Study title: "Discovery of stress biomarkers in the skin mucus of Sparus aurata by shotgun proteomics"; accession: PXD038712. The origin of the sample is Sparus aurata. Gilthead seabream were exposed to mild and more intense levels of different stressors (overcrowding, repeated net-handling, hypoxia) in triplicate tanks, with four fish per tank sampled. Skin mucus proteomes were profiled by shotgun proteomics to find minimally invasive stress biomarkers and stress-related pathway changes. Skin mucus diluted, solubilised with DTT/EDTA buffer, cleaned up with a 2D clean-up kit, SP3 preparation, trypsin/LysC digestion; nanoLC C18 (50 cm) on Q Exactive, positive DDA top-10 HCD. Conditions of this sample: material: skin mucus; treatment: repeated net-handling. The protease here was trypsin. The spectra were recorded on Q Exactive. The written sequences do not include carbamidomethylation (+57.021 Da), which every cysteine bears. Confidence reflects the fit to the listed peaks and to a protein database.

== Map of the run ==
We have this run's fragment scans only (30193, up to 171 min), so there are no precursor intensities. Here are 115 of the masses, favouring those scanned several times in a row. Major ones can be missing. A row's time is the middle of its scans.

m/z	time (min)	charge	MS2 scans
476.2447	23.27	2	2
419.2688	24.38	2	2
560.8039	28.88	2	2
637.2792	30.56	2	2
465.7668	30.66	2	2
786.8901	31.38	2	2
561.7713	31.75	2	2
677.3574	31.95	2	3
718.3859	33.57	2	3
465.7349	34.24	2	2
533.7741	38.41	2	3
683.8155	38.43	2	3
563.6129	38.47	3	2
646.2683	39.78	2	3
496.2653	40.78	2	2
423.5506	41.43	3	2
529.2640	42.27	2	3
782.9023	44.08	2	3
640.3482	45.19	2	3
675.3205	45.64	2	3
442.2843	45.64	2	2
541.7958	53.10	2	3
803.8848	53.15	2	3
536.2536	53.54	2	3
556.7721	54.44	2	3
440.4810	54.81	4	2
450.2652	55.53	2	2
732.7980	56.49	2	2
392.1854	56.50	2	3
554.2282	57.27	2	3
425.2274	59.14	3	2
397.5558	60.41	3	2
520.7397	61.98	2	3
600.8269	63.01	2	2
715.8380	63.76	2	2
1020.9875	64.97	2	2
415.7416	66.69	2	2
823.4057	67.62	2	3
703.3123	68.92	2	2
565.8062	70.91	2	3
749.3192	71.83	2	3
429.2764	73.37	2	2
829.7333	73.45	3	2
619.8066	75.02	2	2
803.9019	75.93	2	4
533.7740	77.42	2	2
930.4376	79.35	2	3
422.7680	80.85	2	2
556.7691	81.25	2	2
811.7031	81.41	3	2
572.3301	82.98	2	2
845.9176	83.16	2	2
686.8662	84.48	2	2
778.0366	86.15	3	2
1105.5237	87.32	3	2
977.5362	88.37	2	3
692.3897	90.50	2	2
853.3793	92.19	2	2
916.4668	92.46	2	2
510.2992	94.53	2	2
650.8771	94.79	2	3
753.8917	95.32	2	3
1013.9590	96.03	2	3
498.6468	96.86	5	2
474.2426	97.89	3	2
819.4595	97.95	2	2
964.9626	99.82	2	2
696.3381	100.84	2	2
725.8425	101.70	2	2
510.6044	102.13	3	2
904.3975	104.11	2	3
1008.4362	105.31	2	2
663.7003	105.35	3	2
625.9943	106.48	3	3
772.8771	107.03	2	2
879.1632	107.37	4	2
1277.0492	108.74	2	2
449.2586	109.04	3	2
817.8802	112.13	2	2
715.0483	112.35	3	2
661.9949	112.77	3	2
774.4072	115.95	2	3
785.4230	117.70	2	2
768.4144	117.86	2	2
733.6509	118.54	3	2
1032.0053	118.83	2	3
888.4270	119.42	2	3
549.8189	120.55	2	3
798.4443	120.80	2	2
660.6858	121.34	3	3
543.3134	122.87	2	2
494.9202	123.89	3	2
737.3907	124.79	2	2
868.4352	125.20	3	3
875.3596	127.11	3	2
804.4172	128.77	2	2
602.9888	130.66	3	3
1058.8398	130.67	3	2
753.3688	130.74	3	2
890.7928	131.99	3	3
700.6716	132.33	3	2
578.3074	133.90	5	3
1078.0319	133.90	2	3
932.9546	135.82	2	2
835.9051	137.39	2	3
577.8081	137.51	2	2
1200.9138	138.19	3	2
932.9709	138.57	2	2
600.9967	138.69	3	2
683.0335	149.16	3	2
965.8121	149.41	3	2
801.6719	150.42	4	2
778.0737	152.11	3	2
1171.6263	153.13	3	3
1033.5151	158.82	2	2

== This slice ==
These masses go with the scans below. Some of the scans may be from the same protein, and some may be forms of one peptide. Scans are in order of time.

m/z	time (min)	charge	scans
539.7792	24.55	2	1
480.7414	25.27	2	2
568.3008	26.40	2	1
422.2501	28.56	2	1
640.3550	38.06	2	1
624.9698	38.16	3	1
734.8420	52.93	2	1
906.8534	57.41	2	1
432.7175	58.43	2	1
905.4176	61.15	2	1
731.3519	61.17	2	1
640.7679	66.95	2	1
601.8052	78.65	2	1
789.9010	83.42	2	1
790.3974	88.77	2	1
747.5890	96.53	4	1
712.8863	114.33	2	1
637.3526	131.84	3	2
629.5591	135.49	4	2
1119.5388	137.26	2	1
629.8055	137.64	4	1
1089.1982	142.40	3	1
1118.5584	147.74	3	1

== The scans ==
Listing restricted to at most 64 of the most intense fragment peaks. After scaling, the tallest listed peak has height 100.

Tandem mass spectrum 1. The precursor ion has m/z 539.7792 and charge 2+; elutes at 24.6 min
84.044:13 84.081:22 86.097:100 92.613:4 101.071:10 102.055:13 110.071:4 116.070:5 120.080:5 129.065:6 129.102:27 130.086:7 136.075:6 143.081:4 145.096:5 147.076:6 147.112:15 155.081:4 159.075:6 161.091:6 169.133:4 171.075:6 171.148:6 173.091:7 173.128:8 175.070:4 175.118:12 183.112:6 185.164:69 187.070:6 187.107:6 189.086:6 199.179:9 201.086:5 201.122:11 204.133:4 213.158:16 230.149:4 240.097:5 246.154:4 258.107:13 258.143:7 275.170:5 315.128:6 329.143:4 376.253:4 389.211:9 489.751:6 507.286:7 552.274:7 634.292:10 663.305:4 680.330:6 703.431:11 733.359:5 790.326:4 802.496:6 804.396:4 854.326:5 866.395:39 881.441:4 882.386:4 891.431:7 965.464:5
Candidates:
- LVGEQYNQK (prob. 99%)
Fragment annotation:
147.112 y1+
275.170 y2+
389.211 y3+
552.274 y4+
680.330 y5+
866.395 y7+
965.464 y8+
213.158 b2+
129.102 y1-H2O+
130.086 y1-NH3+
258.143 y2-NH3+
663.305 y5-NH3+
185.164 a2+
159.075 internal-GE-CO
187.070 internal-GE
240.097 internal-EQ-H2O
258.107 internal-EQ
315.128 internal-GEQ
84.044 imm(E-H2O)
84.081 imm(K-NH3)
86.097 imm(L/I)
101.071 imm(Q)
102.055 imm(E)
136.075 imm(Y)

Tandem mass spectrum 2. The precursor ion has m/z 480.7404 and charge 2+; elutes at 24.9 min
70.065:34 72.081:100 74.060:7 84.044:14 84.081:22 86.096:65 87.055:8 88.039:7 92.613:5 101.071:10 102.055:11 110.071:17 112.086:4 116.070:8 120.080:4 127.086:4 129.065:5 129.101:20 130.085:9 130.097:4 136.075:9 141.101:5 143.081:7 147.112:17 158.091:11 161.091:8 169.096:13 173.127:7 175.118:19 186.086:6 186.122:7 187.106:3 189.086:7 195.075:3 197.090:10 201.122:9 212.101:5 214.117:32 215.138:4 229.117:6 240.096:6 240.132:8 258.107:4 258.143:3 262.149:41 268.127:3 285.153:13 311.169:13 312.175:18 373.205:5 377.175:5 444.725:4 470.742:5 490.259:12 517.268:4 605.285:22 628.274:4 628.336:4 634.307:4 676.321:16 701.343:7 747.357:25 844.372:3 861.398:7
Candidates:
- VNAADIDSR (prob. 99%)
Fragment annotation:
175.118 y1+
262.149 y2+
377.175 y3+
490.259 y4+
605.285 y5+
676.321 y6+
747.357 y7+
861.398 y8+
214.117 b2+
285.153 b3+
158.091 y1-NH3+
844.372 y8-NH3+
197.090 b2-NH3+
268.127 b3-NH3+
186.122 a2+
143.081 internal-AA
186.086 internal-NA
201.122 internal-DI-CO
229.117 internal-DI
258.107 internal-AAD
72.081 imm(V)
86.096 imm(L/I)
87.055 imm(N)
88.039 imm(D)
112.086 imm(R-NH3)

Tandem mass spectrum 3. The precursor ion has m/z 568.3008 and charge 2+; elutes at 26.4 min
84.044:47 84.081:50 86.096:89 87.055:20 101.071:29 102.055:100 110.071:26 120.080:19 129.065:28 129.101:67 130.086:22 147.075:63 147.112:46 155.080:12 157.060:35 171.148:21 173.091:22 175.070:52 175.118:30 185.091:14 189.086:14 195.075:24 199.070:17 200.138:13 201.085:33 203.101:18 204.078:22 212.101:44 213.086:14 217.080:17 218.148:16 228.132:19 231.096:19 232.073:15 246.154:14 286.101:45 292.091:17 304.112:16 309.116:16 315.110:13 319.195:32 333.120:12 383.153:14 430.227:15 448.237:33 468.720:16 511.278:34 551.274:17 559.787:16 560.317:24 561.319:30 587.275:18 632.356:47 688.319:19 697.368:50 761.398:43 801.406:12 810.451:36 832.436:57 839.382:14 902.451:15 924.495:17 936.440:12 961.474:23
Candidates:
- NPNLHNSLAR (prob. 99%)
Fragment annotation:
175.118 y1+
246.154 y2+
560.317 y5+
697.368 y6+
810.451 y7+
924.495 y8+
511.278 y9++
212.101 b2+
961.474 b9+
195.075 b2-NH3+
309.116 b3-NH3+
87.055 a1+
559.787 precursor-NH3++
86.096 imm(L/I)
110.071 imm(H)

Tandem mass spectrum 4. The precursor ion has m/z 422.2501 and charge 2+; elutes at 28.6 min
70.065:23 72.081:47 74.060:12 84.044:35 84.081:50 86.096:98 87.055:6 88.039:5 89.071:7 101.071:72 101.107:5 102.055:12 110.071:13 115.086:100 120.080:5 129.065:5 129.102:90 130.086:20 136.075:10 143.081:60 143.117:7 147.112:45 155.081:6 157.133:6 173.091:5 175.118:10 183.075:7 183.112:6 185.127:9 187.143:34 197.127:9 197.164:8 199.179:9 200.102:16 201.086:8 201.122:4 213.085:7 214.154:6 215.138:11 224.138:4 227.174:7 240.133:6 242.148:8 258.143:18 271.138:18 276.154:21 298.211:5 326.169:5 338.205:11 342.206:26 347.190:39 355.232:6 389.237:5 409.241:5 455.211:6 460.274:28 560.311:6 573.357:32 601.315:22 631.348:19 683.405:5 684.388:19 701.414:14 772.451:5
Candidates:
- AAQLLAEK (prob. 99%)
Fragment annotation:
147.112 y1+
276.154 y2+
347.190 y3+
460.274 y4+
573.357 y5+
701.414 y6+
772.451 y7+
143.081 b2+
271.138 b3+
129.102 y1-H2O+
130.086 y1-NH3+
258.143 y2-H2O+
683.405 y6-H2O+
684.388 y6-NH3+
342.206 y6-H2O++
115.086 a2+
157.133 internal-LA-CO
173.091 internal-AE-CO
183.075 internal-AE-H2O
185.127 internal-LA
199.179 internal-LL-CO
200.102 internal-AQ
201.086 internal-AE
214.154 internal-QL-CO
227.174 internal-LL
242.148 internal-QL
298.211 internal-LLA
355.232 internal-QLL
84.044 imm(E-H2O)
84.081 imm(K-NH3)
86.096 imm(L/I)
101.071 imm(Q)
101.107 imm(K)
102.055 imm(E)

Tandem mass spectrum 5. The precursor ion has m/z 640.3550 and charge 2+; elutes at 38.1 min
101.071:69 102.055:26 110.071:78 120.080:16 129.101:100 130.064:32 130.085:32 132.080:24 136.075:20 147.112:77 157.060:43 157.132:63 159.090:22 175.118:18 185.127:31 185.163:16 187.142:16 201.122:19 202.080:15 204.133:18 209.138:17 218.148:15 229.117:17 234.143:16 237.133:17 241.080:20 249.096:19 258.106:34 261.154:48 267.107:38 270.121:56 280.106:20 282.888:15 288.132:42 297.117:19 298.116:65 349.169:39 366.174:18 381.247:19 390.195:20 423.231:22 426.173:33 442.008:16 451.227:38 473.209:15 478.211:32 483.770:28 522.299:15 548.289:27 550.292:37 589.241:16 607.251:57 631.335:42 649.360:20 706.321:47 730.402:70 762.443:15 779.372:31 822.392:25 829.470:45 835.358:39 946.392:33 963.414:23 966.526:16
Candidates:
- AIEHVVLQEGGK (prob. 99%)
Fragment annotation:
147.112 y1+
204.133 y2+
261.154 y3+
390.195 y4+
631.335 y6+
730.402 y7+
829.470 y8+
966.526 y9+
483.770 y9++
548.289 y10++
185.127 b2+
451.227 b4+
550.292 b5+
649.360 b6+
762.443 b7+
129.101 y1-H2O+
130.085 y1-NH3+
157.132 a2+
423.231 a4+
522.299 a5+
366.174 internal-EHV
101.071 imm(Q)
102.055 imm(E)
110.071 imm(H)
Probable second peptide in the scan: EWQEVEESDK/2 at m/z 639.78, with y3+ 349.169, y4+ 478.211, y5+ 607.251, y6+ 706.321, y7+ 835.358, y8+ 963.414

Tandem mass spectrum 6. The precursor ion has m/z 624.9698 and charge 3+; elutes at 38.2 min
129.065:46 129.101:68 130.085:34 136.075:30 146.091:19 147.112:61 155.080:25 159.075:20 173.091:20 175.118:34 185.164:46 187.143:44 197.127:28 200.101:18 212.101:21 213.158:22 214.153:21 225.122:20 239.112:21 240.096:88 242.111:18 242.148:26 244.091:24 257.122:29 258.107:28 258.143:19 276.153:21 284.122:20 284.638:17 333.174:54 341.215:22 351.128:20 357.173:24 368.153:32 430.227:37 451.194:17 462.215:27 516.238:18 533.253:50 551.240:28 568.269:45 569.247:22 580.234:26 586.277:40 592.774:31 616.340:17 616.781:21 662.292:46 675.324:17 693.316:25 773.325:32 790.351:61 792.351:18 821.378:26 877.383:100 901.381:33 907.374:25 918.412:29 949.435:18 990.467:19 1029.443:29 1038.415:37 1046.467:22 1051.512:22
Candidates:
- QLDQTLQQQQEAEGEK (prob. 99%)
Fragment annotation:
147.112 y1+
276.153 y2+
333.174 y3+
462.215 y4+
533.253 y5+
662.292 y6+
790.351 y7+
918.412 y8+
1046.467 y9+
242.148 b2+
357.173 b3+
586.277 b5+
129.101 y1-H2O+
130.085 y1-NH3+
258.143 y2-H2O+
773.325 y7-NH3+
901.381 y8-NH3+
451.194 y8-NH3++
1029.443 y9-NH3+
225.122 b2-NH3+
568.269 b5-H2O+
569.247 b5-NH3+
214.153 a2+
240.096 internal-AEG-H2O
258.107 internal-AEG

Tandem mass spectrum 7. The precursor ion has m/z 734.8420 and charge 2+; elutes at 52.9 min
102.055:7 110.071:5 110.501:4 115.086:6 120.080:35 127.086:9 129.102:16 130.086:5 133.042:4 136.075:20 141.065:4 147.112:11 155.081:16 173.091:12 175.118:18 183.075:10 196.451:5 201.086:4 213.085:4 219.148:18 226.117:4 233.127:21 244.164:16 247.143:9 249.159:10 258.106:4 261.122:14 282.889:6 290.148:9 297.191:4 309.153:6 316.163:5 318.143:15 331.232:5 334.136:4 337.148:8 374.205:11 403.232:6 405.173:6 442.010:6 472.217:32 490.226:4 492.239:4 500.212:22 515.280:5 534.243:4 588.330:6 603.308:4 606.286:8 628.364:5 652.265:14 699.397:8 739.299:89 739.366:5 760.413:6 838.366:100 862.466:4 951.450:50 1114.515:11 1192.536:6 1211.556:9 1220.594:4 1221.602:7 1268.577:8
Candidates:
- EAGPYLVSCTSER (prob. 99%)
Fragment annotation:
175.118 y1+
492.239 y4+
652.265 y5+
739.299 y6+
838.366 y7+
951.450 y8+
1114.515 y9+
1211.556 y10+
606.286 y10++
1268.577 y11+
201.086 b2+
258.106 b3+
183.075 b2-H2O+
337.148 b4-H2O+
500.212 b5-H2O+
102.055 a1+
173.091 a2+
127.086 internal-GP-CO
155.081 internal-GP
226.117 internal-AGP
233.127 internal-PY-CO
261.122 internal-PY
318.143 internal-GPY
374.205 internal-PYL
133.042 imm(C(cam))
136.075 imm(Y)

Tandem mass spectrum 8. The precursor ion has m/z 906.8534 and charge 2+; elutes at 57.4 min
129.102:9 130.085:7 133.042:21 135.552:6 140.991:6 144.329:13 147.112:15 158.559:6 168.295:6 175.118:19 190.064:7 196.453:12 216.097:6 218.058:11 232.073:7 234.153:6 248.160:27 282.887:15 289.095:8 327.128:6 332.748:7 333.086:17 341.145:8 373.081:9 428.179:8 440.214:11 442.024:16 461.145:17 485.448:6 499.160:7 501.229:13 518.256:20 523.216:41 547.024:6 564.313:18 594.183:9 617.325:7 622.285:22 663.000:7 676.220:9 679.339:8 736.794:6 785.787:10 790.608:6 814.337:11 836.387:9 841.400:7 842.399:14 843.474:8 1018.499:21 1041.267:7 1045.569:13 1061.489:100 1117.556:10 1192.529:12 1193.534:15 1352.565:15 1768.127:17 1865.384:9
Candidates:
- CGDGACMPQDVVCDTK (prob. 99%)
Fragment annotation:
147.112 y1+
248.160 y2+
523.216 y4+
622.285 y5+
836.387 y7+
1061.489 y9+
1192.529 y10+
1352.565 y11+
218.058 b2+
333.086 b3+
461.145 b5+
129.102 y1-H2O+
130.085 y1-NH3+
133.042 a1+
190.064 a2+
232.073 internal-AC
289.095 internal-GAC
341.145 internal-PQD
440.214 internal-PQDV
1193.534 y10+ iso1

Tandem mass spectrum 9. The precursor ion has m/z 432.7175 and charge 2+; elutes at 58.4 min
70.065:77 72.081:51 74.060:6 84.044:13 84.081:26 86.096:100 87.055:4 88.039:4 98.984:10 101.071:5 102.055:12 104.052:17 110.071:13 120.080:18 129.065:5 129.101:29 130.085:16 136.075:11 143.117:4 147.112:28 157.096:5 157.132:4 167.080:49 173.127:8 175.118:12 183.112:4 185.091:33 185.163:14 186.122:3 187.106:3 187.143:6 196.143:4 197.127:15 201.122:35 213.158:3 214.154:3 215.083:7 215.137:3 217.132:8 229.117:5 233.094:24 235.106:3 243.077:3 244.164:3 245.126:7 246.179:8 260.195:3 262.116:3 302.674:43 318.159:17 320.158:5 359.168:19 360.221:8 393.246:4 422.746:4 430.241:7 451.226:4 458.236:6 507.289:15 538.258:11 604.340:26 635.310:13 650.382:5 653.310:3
Candidates:
- EMPFNVK (prob. 95%)
Fragment annotation:
147.112 y1+
246.179 y2+
360.221 y3+
507.289 y4+
604.340 y5+
302.674 y5++
129.101 y1-H2O+
130.085 y1-NH3+
243.077 b2-H2O+
102.055 a1+
233.094 a2+
359.168 internal-PFN
458.236 internal-PFNV
70.065 imm(P)
72.081 imm(V)
84.044 imm(E-H2O)
84.081 imm(K-NH3)
87.055 imm(N)
104.052 imm(M)
120.080 imm(F)

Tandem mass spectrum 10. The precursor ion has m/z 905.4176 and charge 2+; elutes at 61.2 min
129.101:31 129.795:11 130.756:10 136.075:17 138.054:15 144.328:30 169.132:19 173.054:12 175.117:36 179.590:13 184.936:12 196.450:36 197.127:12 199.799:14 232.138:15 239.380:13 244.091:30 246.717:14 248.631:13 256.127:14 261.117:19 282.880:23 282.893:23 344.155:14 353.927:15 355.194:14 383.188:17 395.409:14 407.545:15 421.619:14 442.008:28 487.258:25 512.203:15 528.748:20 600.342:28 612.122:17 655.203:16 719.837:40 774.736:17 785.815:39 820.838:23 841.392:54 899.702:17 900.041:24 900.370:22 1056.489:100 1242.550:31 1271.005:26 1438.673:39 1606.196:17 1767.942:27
Candidates:
- DGAQPVGEPEDDIPNTR (prob. 99%)
Fragment annotation:
175.117 y1+
487.258 y4+
600.342 y5+
1056.489 y9+
528.748 y9++
1242.550 y11+
1438.673 y13+
719.837 y13++
173.054 b2+
244.091 b3+
383.188 internal-PVGE

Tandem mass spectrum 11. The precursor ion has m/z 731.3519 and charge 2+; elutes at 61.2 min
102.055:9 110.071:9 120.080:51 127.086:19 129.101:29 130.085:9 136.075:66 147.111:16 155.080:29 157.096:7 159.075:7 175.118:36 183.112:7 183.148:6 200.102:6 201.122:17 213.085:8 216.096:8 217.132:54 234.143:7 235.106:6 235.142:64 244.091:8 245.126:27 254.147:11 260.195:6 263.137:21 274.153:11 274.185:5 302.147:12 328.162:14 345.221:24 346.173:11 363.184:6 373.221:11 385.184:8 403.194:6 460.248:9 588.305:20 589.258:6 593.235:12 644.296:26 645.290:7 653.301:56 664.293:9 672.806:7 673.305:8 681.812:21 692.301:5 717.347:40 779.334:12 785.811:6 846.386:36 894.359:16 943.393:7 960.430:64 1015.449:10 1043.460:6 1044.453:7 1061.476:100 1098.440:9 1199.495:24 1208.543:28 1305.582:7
Candidates:
- VGPFTNEEQDAVR (prob. 99%)
Fragment annotation:
175.118 y1+
274.185 y2+
345.221 y3+
460.248 y4+
588.305 y5+
717.347 y6+
846.386 y7+
960.430 y8+
1061.476 y9+
1208.543 y10+
653.301 y11++
681.812 y12++
157.096 b2+
254.147 b3+
1043.460 y9-H2O+
1044.453 y9-NH3+
644.296 y11-H2O++
672.806 y12-H2O++
673.305 y12-NH3++
129.101 a2+
127.086 internal-GP-CO
155.080 internal-GP
216.096 internal-TN
217.132 internal-PF-CO
244.091 internal-NE
245.126 internal-PF
302.147 internal-GPF
328.162 internal-PFT-H2O
346.173 internal-PFT
403.194 internal-GPFT
589.258 internal-PFTNE
102.055 imm(E)
120.080 imm(F)
Probable second peptide in the scan: YVTGFDSVDDESK/2 at m/z 731.32, with y1+ 147.111, y2+ 234.143, b2+ 263.137, y3+ 363.184, y5+ 593.235, y6+ 692.301, y7+ 779.334, y8+ 894.359, y11+ 1199.495

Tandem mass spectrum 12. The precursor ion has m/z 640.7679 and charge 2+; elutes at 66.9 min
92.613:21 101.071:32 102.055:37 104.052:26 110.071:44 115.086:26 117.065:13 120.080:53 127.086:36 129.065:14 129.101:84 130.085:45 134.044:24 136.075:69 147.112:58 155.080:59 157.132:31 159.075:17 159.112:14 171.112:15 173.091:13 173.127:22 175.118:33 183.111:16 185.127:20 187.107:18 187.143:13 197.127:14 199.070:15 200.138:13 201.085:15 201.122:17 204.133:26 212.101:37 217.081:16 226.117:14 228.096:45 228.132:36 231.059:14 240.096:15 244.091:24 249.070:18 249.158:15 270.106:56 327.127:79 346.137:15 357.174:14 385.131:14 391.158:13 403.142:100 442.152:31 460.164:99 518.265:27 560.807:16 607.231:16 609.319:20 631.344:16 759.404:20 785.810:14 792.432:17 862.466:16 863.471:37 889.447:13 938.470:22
Candidates:
- INETDTFGPGDD (prob. 99%)
Fragment annotation:
134.044 y1+
249.070 y2+
403.142 y4+
460.164 y5+
607.231 y6+
228.132 b2+
357.174 b3+
231.059 y2-H2O+
385.131 y4-H2O+
442.152 y5-H2O+
200.138 a2+
212.101 internal-GPG
270.106 internal-PGD
327.127 internal-GPGD
102.055 imm(E)
120.080 imm(F)

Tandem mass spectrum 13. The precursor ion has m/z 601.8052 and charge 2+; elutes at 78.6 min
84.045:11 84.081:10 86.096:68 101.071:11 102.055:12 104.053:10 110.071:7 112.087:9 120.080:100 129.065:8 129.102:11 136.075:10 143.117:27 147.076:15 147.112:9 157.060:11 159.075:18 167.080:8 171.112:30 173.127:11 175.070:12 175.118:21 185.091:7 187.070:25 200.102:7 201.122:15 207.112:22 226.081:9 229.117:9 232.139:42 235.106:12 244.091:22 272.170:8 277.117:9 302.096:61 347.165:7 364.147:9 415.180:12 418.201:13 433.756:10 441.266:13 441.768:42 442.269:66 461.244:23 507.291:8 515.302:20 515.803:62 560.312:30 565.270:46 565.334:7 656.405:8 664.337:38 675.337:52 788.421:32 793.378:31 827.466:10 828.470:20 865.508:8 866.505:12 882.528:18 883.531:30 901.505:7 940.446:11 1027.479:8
Candidates:
- DADLLDVGQTR (prob. 99%)
Fragment annotation:
175.118 y1+
461.244 y4+
560.312 y5+
675.337 y6+
788.421 y7+
901.505 y8+
187.070 b2+
302.096 b3+
415.180 b4+
159.075 a2+
441.266 internal-LLDV
84.045 imm(Q-NH3)
86.096 imm(L/I)
101.071 imm(Q)
112.087 imm(R-NH3)

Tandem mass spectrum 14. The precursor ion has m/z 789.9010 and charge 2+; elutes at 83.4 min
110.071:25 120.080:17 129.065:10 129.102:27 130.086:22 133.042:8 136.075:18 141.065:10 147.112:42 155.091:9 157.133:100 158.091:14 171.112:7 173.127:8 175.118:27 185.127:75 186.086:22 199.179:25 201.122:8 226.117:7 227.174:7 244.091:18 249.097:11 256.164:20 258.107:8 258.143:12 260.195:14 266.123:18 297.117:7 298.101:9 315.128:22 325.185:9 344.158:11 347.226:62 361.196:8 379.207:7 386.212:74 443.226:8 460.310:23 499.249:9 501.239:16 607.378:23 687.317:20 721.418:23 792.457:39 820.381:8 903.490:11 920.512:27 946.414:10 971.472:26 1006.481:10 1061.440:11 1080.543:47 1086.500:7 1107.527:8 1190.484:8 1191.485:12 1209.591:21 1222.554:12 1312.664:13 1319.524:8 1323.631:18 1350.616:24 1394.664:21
Candidates:
- AIANECQANFISIK (prob. 99%)
Fragment annotation:
147.112 y1+
260.195 y2+
347.226 y3+
460.310 y4+
607.378 y5+
721.418 y6+
792.457 y7+
920.512 y8+
1080.543 y9+
1209.591 y10+
1323.631 y11+
1394.664 y12+
185.127 b2+
256.164 b3+
499.249 b5+
129.102 y1-H2O+
130.086 y1-NH3+
903.490 y8-NH3+
157.133 a2+
158.091 internal-AN-CO
173.127 internal-IS-CO
186.086 internal-AN
201.122 internal-IS
244.091 internal-NE
297.117 internal-ANE-H2O
315.128 internal-ANE
120.080 imm(F)
133.042 imm(C(cam))
Probable second peptide in the scan: SGLEEDCVWDPNR/2 at m/z 788.84, with y1+ 175.118, b3+ 258.143, y3+ 386.212, y4+ 501.239, y5+ 687.317, y7+ 946.414, y8+ 1061.440, y9+ 1190.484, y10+ 1319.524

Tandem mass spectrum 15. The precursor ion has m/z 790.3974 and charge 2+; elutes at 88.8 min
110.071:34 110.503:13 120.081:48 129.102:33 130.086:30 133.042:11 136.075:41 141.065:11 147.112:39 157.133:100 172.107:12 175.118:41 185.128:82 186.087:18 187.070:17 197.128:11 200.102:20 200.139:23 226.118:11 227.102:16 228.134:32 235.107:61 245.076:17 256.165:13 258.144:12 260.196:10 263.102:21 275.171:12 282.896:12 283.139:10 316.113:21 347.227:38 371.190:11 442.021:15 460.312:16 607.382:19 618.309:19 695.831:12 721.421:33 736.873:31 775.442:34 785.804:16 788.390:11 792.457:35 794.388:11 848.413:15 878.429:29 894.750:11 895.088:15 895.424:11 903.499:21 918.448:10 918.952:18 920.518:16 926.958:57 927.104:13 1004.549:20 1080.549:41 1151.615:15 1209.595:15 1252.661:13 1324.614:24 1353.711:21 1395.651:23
Against scan 14, this peptide measures about 0.99 Da heavier. The peaks in common include that scan's y3+, y4+, y5+, y6+, y7+, y8+, y9+ and y10+. Moved by the same mass: that scan's y11+ to 1324.614, y12+ to 1395.651.
Candidates:
- AIAN[+0.9840]ECQANFISIK (prob. 99%)
Fragment annotation:
147.112 y1+
260.196 y2+
347.227 y3+
460.312 y4+
607.382 y5+
721.421 y6+
792.457 y7+
920.518 y8+
1080.549 y9+
1209.595 y10+
1324.614 y11+
1395.651 y12+
185.128 b2+
256.165 b3+
371.190 b4+
129.102 y1-H2O+
130.086 y1-NH3+
903.499 y8-NH3+
157.133 a2+
172.107 internal-QA-CO
186.087 internal-AN
187.070 internal-AN[+0.9840]
200.102 internal-QA
245.076 internal-N[+0.9840]E
316.113 internal-AN[+0.9840]E
120.081 imm(F)
133.042 imm(C(cam))

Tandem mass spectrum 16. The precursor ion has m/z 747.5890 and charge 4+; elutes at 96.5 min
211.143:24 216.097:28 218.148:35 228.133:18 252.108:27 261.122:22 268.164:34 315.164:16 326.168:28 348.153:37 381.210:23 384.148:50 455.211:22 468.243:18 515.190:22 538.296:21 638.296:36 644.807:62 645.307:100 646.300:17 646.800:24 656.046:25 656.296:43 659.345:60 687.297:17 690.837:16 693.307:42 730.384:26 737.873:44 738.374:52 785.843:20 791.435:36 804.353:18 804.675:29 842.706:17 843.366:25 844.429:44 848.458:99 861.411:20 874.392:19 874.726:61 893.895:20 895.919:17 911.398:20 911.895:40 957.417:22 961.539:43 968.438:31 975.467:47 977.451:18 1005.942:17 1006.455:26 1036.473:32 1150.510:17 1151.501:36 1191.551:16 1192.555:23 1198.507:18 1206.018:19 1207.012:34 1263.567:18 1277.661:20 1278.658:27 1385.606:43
Candidates:
- TTYPIDETMIHN[+0.9840]GQPHDSNFGYSYAK (prob. 50%)
- TTYPIDETMIHNGQPHDSNFGYSYAK at M+1 (prob. 45%)
Fragment annotation, assuming the first:
218.148 y2+
381.210 y3+
468.243 y4+
1036.473 y9+
1151.501 y10+
1385.606 y12+
693.307 y12++
785.843 y14++
843.366 y15++
911.895 y16++
968.438 y17++
804.675 y21+++
874.726 y23+++
656.296 y23++++
1150.510 b20++
348.153 b3-H2O+
326.168 internal-PID
455.211 internal-PIDE
687.297 internal-PIDETM

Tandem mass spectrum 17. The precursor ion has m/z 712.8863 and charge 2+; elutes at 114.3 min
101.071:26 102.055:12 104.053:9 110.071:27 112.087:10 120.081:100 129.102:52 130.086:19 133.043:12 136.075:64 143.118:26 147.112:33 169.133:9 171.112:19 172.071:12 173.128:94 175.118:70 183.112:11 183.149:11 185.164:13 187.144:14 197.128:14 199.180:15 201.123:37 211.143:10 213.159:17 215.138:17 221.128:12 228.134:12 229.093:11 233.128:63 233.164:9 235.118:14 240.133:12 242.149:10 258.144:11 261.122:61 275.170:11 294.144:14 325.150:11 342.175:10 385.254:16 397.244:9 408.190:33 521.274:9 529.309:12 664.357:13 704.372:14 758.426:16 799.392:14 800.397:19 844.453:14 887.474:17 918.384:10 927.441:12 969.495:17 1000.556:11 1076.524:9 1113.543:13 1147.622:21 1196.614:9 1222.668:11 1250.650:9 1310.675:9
Candidates:
- PYFLEAYRPIR (prob. 99%)
Fragment annotation:
175.118 y1+
385.254 y3+
664.357 y10++
261.122 b2+
408.190 b3+
521.274 b4+
1250.650 b10+
758.426 y6-NH3+
887.474 y7-NH3+
1000.556 y8-NH3+
1147.622 y9-NH3+
1310.675 y10-NH3+
233.128 a2+
704.372 precursor-NH3++
102.055 imm(E)
112.087 imm(R-NH3)
120.081 imm(F)
136.075 imm(Y)

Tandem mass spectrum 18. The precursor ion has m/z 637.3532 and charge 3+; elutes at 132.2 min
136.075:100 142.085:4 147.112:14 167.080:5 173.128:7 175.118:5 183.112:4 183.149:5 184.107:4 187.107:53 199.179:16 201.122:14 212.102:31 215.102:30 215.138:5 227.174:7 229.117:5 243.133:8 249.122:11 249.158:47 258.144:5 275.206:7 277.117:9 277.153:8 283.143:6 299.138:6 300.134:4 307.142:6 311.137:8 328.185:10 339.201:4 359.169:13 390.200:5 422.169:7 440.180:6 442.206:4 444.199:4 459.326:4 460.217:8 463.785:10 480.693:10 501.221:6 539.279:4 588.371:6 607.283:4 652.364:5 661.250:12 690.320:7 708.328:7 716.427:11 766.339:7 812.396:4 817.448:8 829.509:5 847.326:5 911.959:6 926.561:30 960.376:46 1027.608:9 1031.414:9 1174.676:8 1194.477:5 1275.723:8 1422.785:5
Candidates:
- YLPNFTFTPLQEAIKK (prob. 99%)
Fragment annotation:
147.112 y1+
275.206 y2+
459.326 y4+
588.371 y5+
716.427 y6+
829.509 y7+
926.561 y8+
463.785 y8++
1027.608 y9+
1174.676 y10+
1275.723 y11+
1422.785 y12+
817.448 y14++
277.153 b2+
249.158 a2+
339.201 internal-PLQ
359.169 internal-PNF
460.217 internal-PNFT
539.279 internal-PLQEA
607.283 internal-PNFTF
652.364 internal-PLQEAI
708.328 internal-PNFTFT
136.075 imm(Y)

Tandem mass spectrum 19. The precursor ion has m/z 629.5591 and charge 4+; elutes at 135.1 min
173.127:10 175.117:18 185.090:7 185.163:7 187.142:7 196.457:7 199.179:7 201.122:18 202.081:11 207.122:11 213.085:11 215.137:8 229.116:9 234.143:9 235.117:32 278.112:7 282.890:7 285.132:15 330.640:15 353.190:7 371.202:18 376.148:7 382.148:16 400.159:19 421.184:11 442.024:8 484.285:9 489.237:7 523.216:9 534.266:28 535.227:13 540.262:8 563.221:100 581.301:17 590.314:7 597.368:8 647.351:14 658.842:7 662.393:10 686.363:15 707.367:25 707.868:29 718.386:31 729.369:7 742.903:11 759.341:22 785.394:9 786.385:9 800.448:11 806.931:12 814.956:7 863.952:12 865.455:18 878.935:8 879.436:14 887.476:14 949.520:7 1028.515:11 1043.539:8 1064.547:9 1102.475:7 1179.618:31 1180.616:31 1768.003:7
Candidates:
- HFDYPVVEDPHPNGAGWLIHSK (prob. 99%)
Fragment annotation:
234.143 y2+
371.202 y3+
484.285 y4+
597.368 y5+
1179.618 y11+
590.314 y11++
658.842 y12++
707.367 y13++
878.935 y16++
285.132 b2+
400.159 b3+
563.221 b4+
330.640 b5++
759.341 b6+
1102.475 b9+
353.190 y3-H2O+
1064.547 y10-H2O+
581.301 y11-H2O++
382.148 b3-H2O+
535.227 a4+
376.148 internal-DYP
523.216 internal-FDYP
540.262 internal-PVVED
707.868 y13++ iso1
879.436 y16++ iso1
1180.616 y11+ iso1

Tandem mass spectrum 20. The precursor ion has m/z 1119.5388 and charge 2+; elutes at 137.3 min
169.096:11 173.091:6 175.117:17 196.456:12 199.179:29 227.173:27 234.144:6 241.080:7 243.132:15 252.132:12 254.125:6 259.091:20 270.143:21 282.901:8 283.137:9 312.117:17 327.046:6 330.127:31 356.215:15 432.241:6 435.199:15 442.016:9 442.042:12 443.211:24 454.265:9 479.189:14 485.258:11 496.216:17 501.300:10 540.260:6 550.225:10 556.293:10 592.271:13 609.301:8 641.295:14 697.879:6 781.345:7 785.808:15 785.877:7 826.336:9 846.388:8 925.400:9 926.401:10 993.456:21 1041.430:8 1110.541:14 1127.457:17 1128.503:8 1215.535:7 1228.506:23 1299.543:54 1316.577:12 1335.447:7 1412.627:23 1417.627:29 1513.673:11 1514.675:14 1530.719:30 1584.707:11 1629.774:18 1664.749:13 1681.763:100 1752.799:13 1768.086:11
Candidates:
- QFGYIVLTTSAGIMDHEEAR (prob. 90%)
Fragment annotation:
175.117 y1+
641.295 y5+
1128.503 y10+
1215.535 y11+
1316.577 y12+
1417.627 y13+
1530.719 y14+
1629.774 y15+
496.216 b4+
609.301 b5+
1299.543 y12-NH3+
1513.673 y14-NH3+
479.189 b4-NH3+
592.271 b5-NH3+
1110.541 precursor-H2O++
312.117 internal-EEA-H2O
330.127 internal-EEA
1514.675 y14-NH3+ iso1
Probable second peptide in the scan: IIEEAPATIATSDVFEDMER/2 at m/z 1119.04, with b2+ 227.173, b3+ 356.215, y3+ 435.199, b4+ 485.258, y4+ 550.225, b5+ 556.293, y6+ 826.336, y7+ 925.400, y9+ 1127.457, y10+ 1228.506, y12+ 1412.627, y14+ 1584.707, y15+ 1681.763, y16+ 1752.799

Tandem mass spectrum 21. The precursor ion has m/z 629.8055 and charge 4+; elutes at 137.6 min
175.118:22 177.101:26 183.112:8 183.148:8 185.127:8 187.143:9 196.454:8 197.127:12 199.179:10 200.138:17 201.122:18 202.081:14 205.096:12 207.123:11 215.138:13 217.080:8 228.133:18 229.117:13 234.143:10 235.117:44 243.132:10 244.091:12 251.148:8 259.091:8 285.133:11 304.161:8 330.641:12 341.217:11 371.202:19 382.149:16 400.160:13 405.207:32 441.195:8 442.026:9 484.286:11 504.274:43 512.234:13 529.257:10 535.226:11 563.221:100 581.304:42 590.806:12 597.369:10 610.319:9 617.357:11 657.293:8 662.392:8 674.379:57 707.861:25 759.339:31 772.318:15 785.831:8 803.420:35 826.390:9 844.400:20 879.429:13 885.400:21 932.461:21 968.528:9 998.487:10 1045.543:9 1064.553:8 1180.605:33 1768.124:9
Against scan 19, the neutral mass is about 0.99 Da heavier. The peaks in common include that scan's b3+, b4+, b5++, b6+, y2+, y3+, y4+ and y5+. Shifted by that mass, divided by the ion's charge: scan 19's y11+ to 1180.605, y11++ to 590.806, y13++ to 707.861, y16++ to 879.429.
Candidates:
- HFDYPVVEDPHPN[+0.9840]GAGWLIHSK (prob. 90%)
Fragment annotation:
234.143 y2+
371.202 y3+
484.286 y4+
597.369 y5+
968.528 y9+
1180.605 y11+
590.806 y11++
707.861 y13++
879.429 y16++
285.133 b2+
400.160 b3+
563.221 b4+
330.641 b5++
759.339 b6+
177.101 y3-H2O++
382.149 b3-H2O+
535.226 a4+
244.091 internal-N[+0.9840]GA
441.195 internal-VEDP

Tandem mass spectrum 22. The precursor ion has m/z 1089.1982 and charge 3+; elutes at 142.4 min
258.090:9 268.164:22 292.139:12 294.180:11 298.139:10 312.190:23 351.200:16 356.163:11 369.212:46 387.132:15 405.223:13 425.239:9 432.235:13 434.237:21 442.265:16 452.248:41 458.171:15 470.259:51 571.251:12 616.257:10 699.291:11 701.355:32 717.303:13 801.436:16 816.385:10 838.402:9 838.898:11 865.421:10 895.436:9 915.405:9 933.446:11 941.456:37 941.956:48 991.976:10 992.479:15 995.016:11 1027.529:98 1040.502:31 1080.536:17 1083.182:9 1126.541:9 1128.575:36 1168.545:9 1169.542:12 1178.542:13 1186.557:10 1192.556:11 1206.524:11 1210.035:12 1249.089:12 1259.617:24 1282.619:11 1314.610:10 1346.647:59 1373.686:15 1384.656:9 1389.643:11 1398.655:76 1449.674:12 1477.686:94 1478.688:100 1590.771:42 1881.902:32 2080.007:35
Candidates:
- TPIGTPAMNMATPTPGHLMSMTPEQLQAWR (prob. 90%)
Fragment annotation:
432.235 y3+
801.436 y6+
1027.529 y8+
1128.575 y9+
1259.617 y10+
1346.647 y11+
1477.686 y12+
1590.771 y13+
1881.902 y16+
941.456 y16++
991.976 y17++
2080.007 y18+
1040.502 y18++
1126.541 y20++
1249.089 y22++
1314.610 y23++
1398.655 y25++
312.190 b3+
369.212 b4+
470.259 b5+
1186.557 b12+
1384.656 b14+
838.402 b17++
1168.545 b23++
1389.643 y25-H2O++
294.180 b3-H2O+
351.200 b4-H2O+
452.248 b5-H2O+
865.421 b9-H2O+
442.265 a5+
1083.182 precursor-H2O+++
268.164 internal-PIG
292.139 internal-PGH
405.223 internal-PGHL
616.257 internal-PAMNMA
838.898 b17++ iso1
941.956 y16++ iso1
992.479 y17++ iso1
1478.688 y12+ iso1

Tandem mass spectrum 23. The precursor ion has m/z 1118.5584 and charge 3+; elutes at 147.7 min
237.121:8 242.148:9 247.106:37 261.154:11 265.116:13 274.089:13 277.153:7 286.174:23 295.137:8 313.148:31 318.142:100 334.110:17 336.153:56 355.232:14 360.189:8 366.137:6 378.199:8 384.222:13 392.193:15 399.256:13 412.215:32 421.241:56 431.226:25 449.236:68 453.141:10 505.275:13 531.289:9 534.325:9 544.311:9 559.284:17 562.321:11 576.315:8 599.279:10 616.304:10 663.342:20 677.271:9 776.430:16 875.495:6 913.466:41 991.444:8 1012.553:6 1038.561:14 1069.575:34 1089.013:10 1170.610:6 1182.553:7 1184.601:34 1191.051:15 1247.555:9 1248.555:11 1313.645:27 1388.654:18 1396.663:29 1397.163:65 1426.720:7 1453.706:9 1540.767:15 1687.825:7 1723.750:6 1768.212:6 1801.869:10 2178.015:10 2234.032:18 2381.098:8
Candidates:
- YTAIIPTNVFGPYDNFNIEN[+0.9840]GHVLSALMNK (prob. 99%)
Fragment annotation:
261.154 y2+
392.193 y3+
505.275 y4+
576.315 y5+
663.342 y6+
776.430 y7+
875.495 y8+
1012.553 y9+
1069.575 y10+
1184.601 y11+
1313.645 y12+
1426.720 y13+
1540.767 y14+
1687.825 y15+
1801.869 y16+
1089.013 y19++
2234.032 y20+
2381.098 y21+
1191.051 y21++
1396.663 y25++
265.116 b2+
336.153 b3+
449.236 b4+
562.321 b5+
559.284 y5-NH3+
1182.553 y21-NH3++
247.106 b2-H2O+
318.142 b3-H2O+
431.226 b4-H2O+
544.311 b5-H2O+
237.121 a2+
421.241 a4+
534.325 a5+
286.174 internal-TAI
295.137 internal-PTN-H2O
313.148 internal-PTN
399.256 internal-TAII
412.215 internal-PTNV
616.304 internal-PTNVFG
1397.163 y25++ iso1

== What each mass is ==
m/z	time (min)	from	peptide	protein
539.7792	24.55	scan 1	LVGEQYNQK	st14
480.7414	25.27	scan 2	VNAADIDSR	PTPN6
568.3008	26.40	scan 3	NPNLHNSLAR	PKP1
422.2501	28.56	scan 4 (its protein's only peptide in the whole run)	AAQLLAEK	FAT3 (rests on one peptide)
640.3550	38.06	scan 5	AIEHVVLQEGGK	GFUS
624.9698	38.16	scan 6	QLDQTLQQQQEAEGEK	PTPN6
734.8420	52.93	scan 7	EAGPYLVSCTSER	PTPN6
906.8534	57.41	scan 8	CGDGACMPQDVVCDTK	st14
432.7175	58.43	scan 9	EMPFNVK	SERPINB1
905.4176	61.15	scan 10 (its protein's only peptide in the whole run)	DGAQPVGEPEDDIPNTR	MRPS5 (rests on one peptide)
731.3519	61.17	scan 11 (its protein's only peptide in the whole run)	VGPFTNEEQDAVR	GTPase IMAP family member 7-like (A0A671XGK6) (rests on one peptide)
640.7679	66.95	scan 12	INETDTFGPGDD	EIF1AX
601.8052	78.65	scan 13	DADLLDVGQTR	GFUS
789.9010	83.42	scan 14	AIANECQANFISIK	VCP
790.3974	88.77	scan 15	AIAN[+0.9840]ECQANFISIK	VCP
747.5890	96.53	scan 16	TTYPIDETMIHN[+0.9840]GQPHDSNFGYSYAK (uncertain)	GFUS
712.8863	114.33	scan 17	PYFLEAYRPIR	VCP
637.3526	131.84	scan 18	YLPNFTFTPLQEAIKK	GFUS
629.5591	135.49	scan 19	HFDYPVVEDPHPNGAGWLIHSK	PKP1
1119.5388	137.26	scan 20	QFGYIVLTTSAGIMDHEEAR	RPS15A
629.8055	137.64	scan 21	HFDYPVVEDPHPN[+0.9840]GAGWLIHSK	PKP1
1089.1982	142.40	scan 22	TPIGTPAMNMATPTPGHLMSMTPEQLQAWR	SF3B1
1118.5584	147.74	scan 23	YTAIIPTNVFGPYDNFNIEN[+0.9840]GHVLSALMNK	GFUS

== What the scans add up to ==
- Scans 1 and 8: 2 peptides of ST14 transmembrane serine protease matriptase (st14, A0A671TUD1). These scans cover residues 85-93 and 523-538 of its 841 residues.
- Scans 2, 6 and 7: 3 peptides of protein-tyrosine-phosphatase (PTPN6, A0A671WLW3). These scans cover residues 216-224, 227-242 and 375-387 of its 582 residues.
- Scans 3, 19 and 21: 2 peptides of Plakophilin 1b (PKP1, A0A671YUV4). These scans cover residues 533-554 and 632-641 of its 754 residues.
- Scans 5, 13, 16, 18 and 23: 5 peptides of GDP-L-fucose synthase (GFUS, A0A671VRG1). These scans cover residues 74-85, 98-108, 175-200, 218-247 and 345-360 of its 374 residues.
- Scans 14, 15 and 17: 2 peptides of Transitional endoplasmic reticulum ATPase (VCP, A0A671VWG5). These scans cover residues 137-147 and 530-543 of its 806 residues.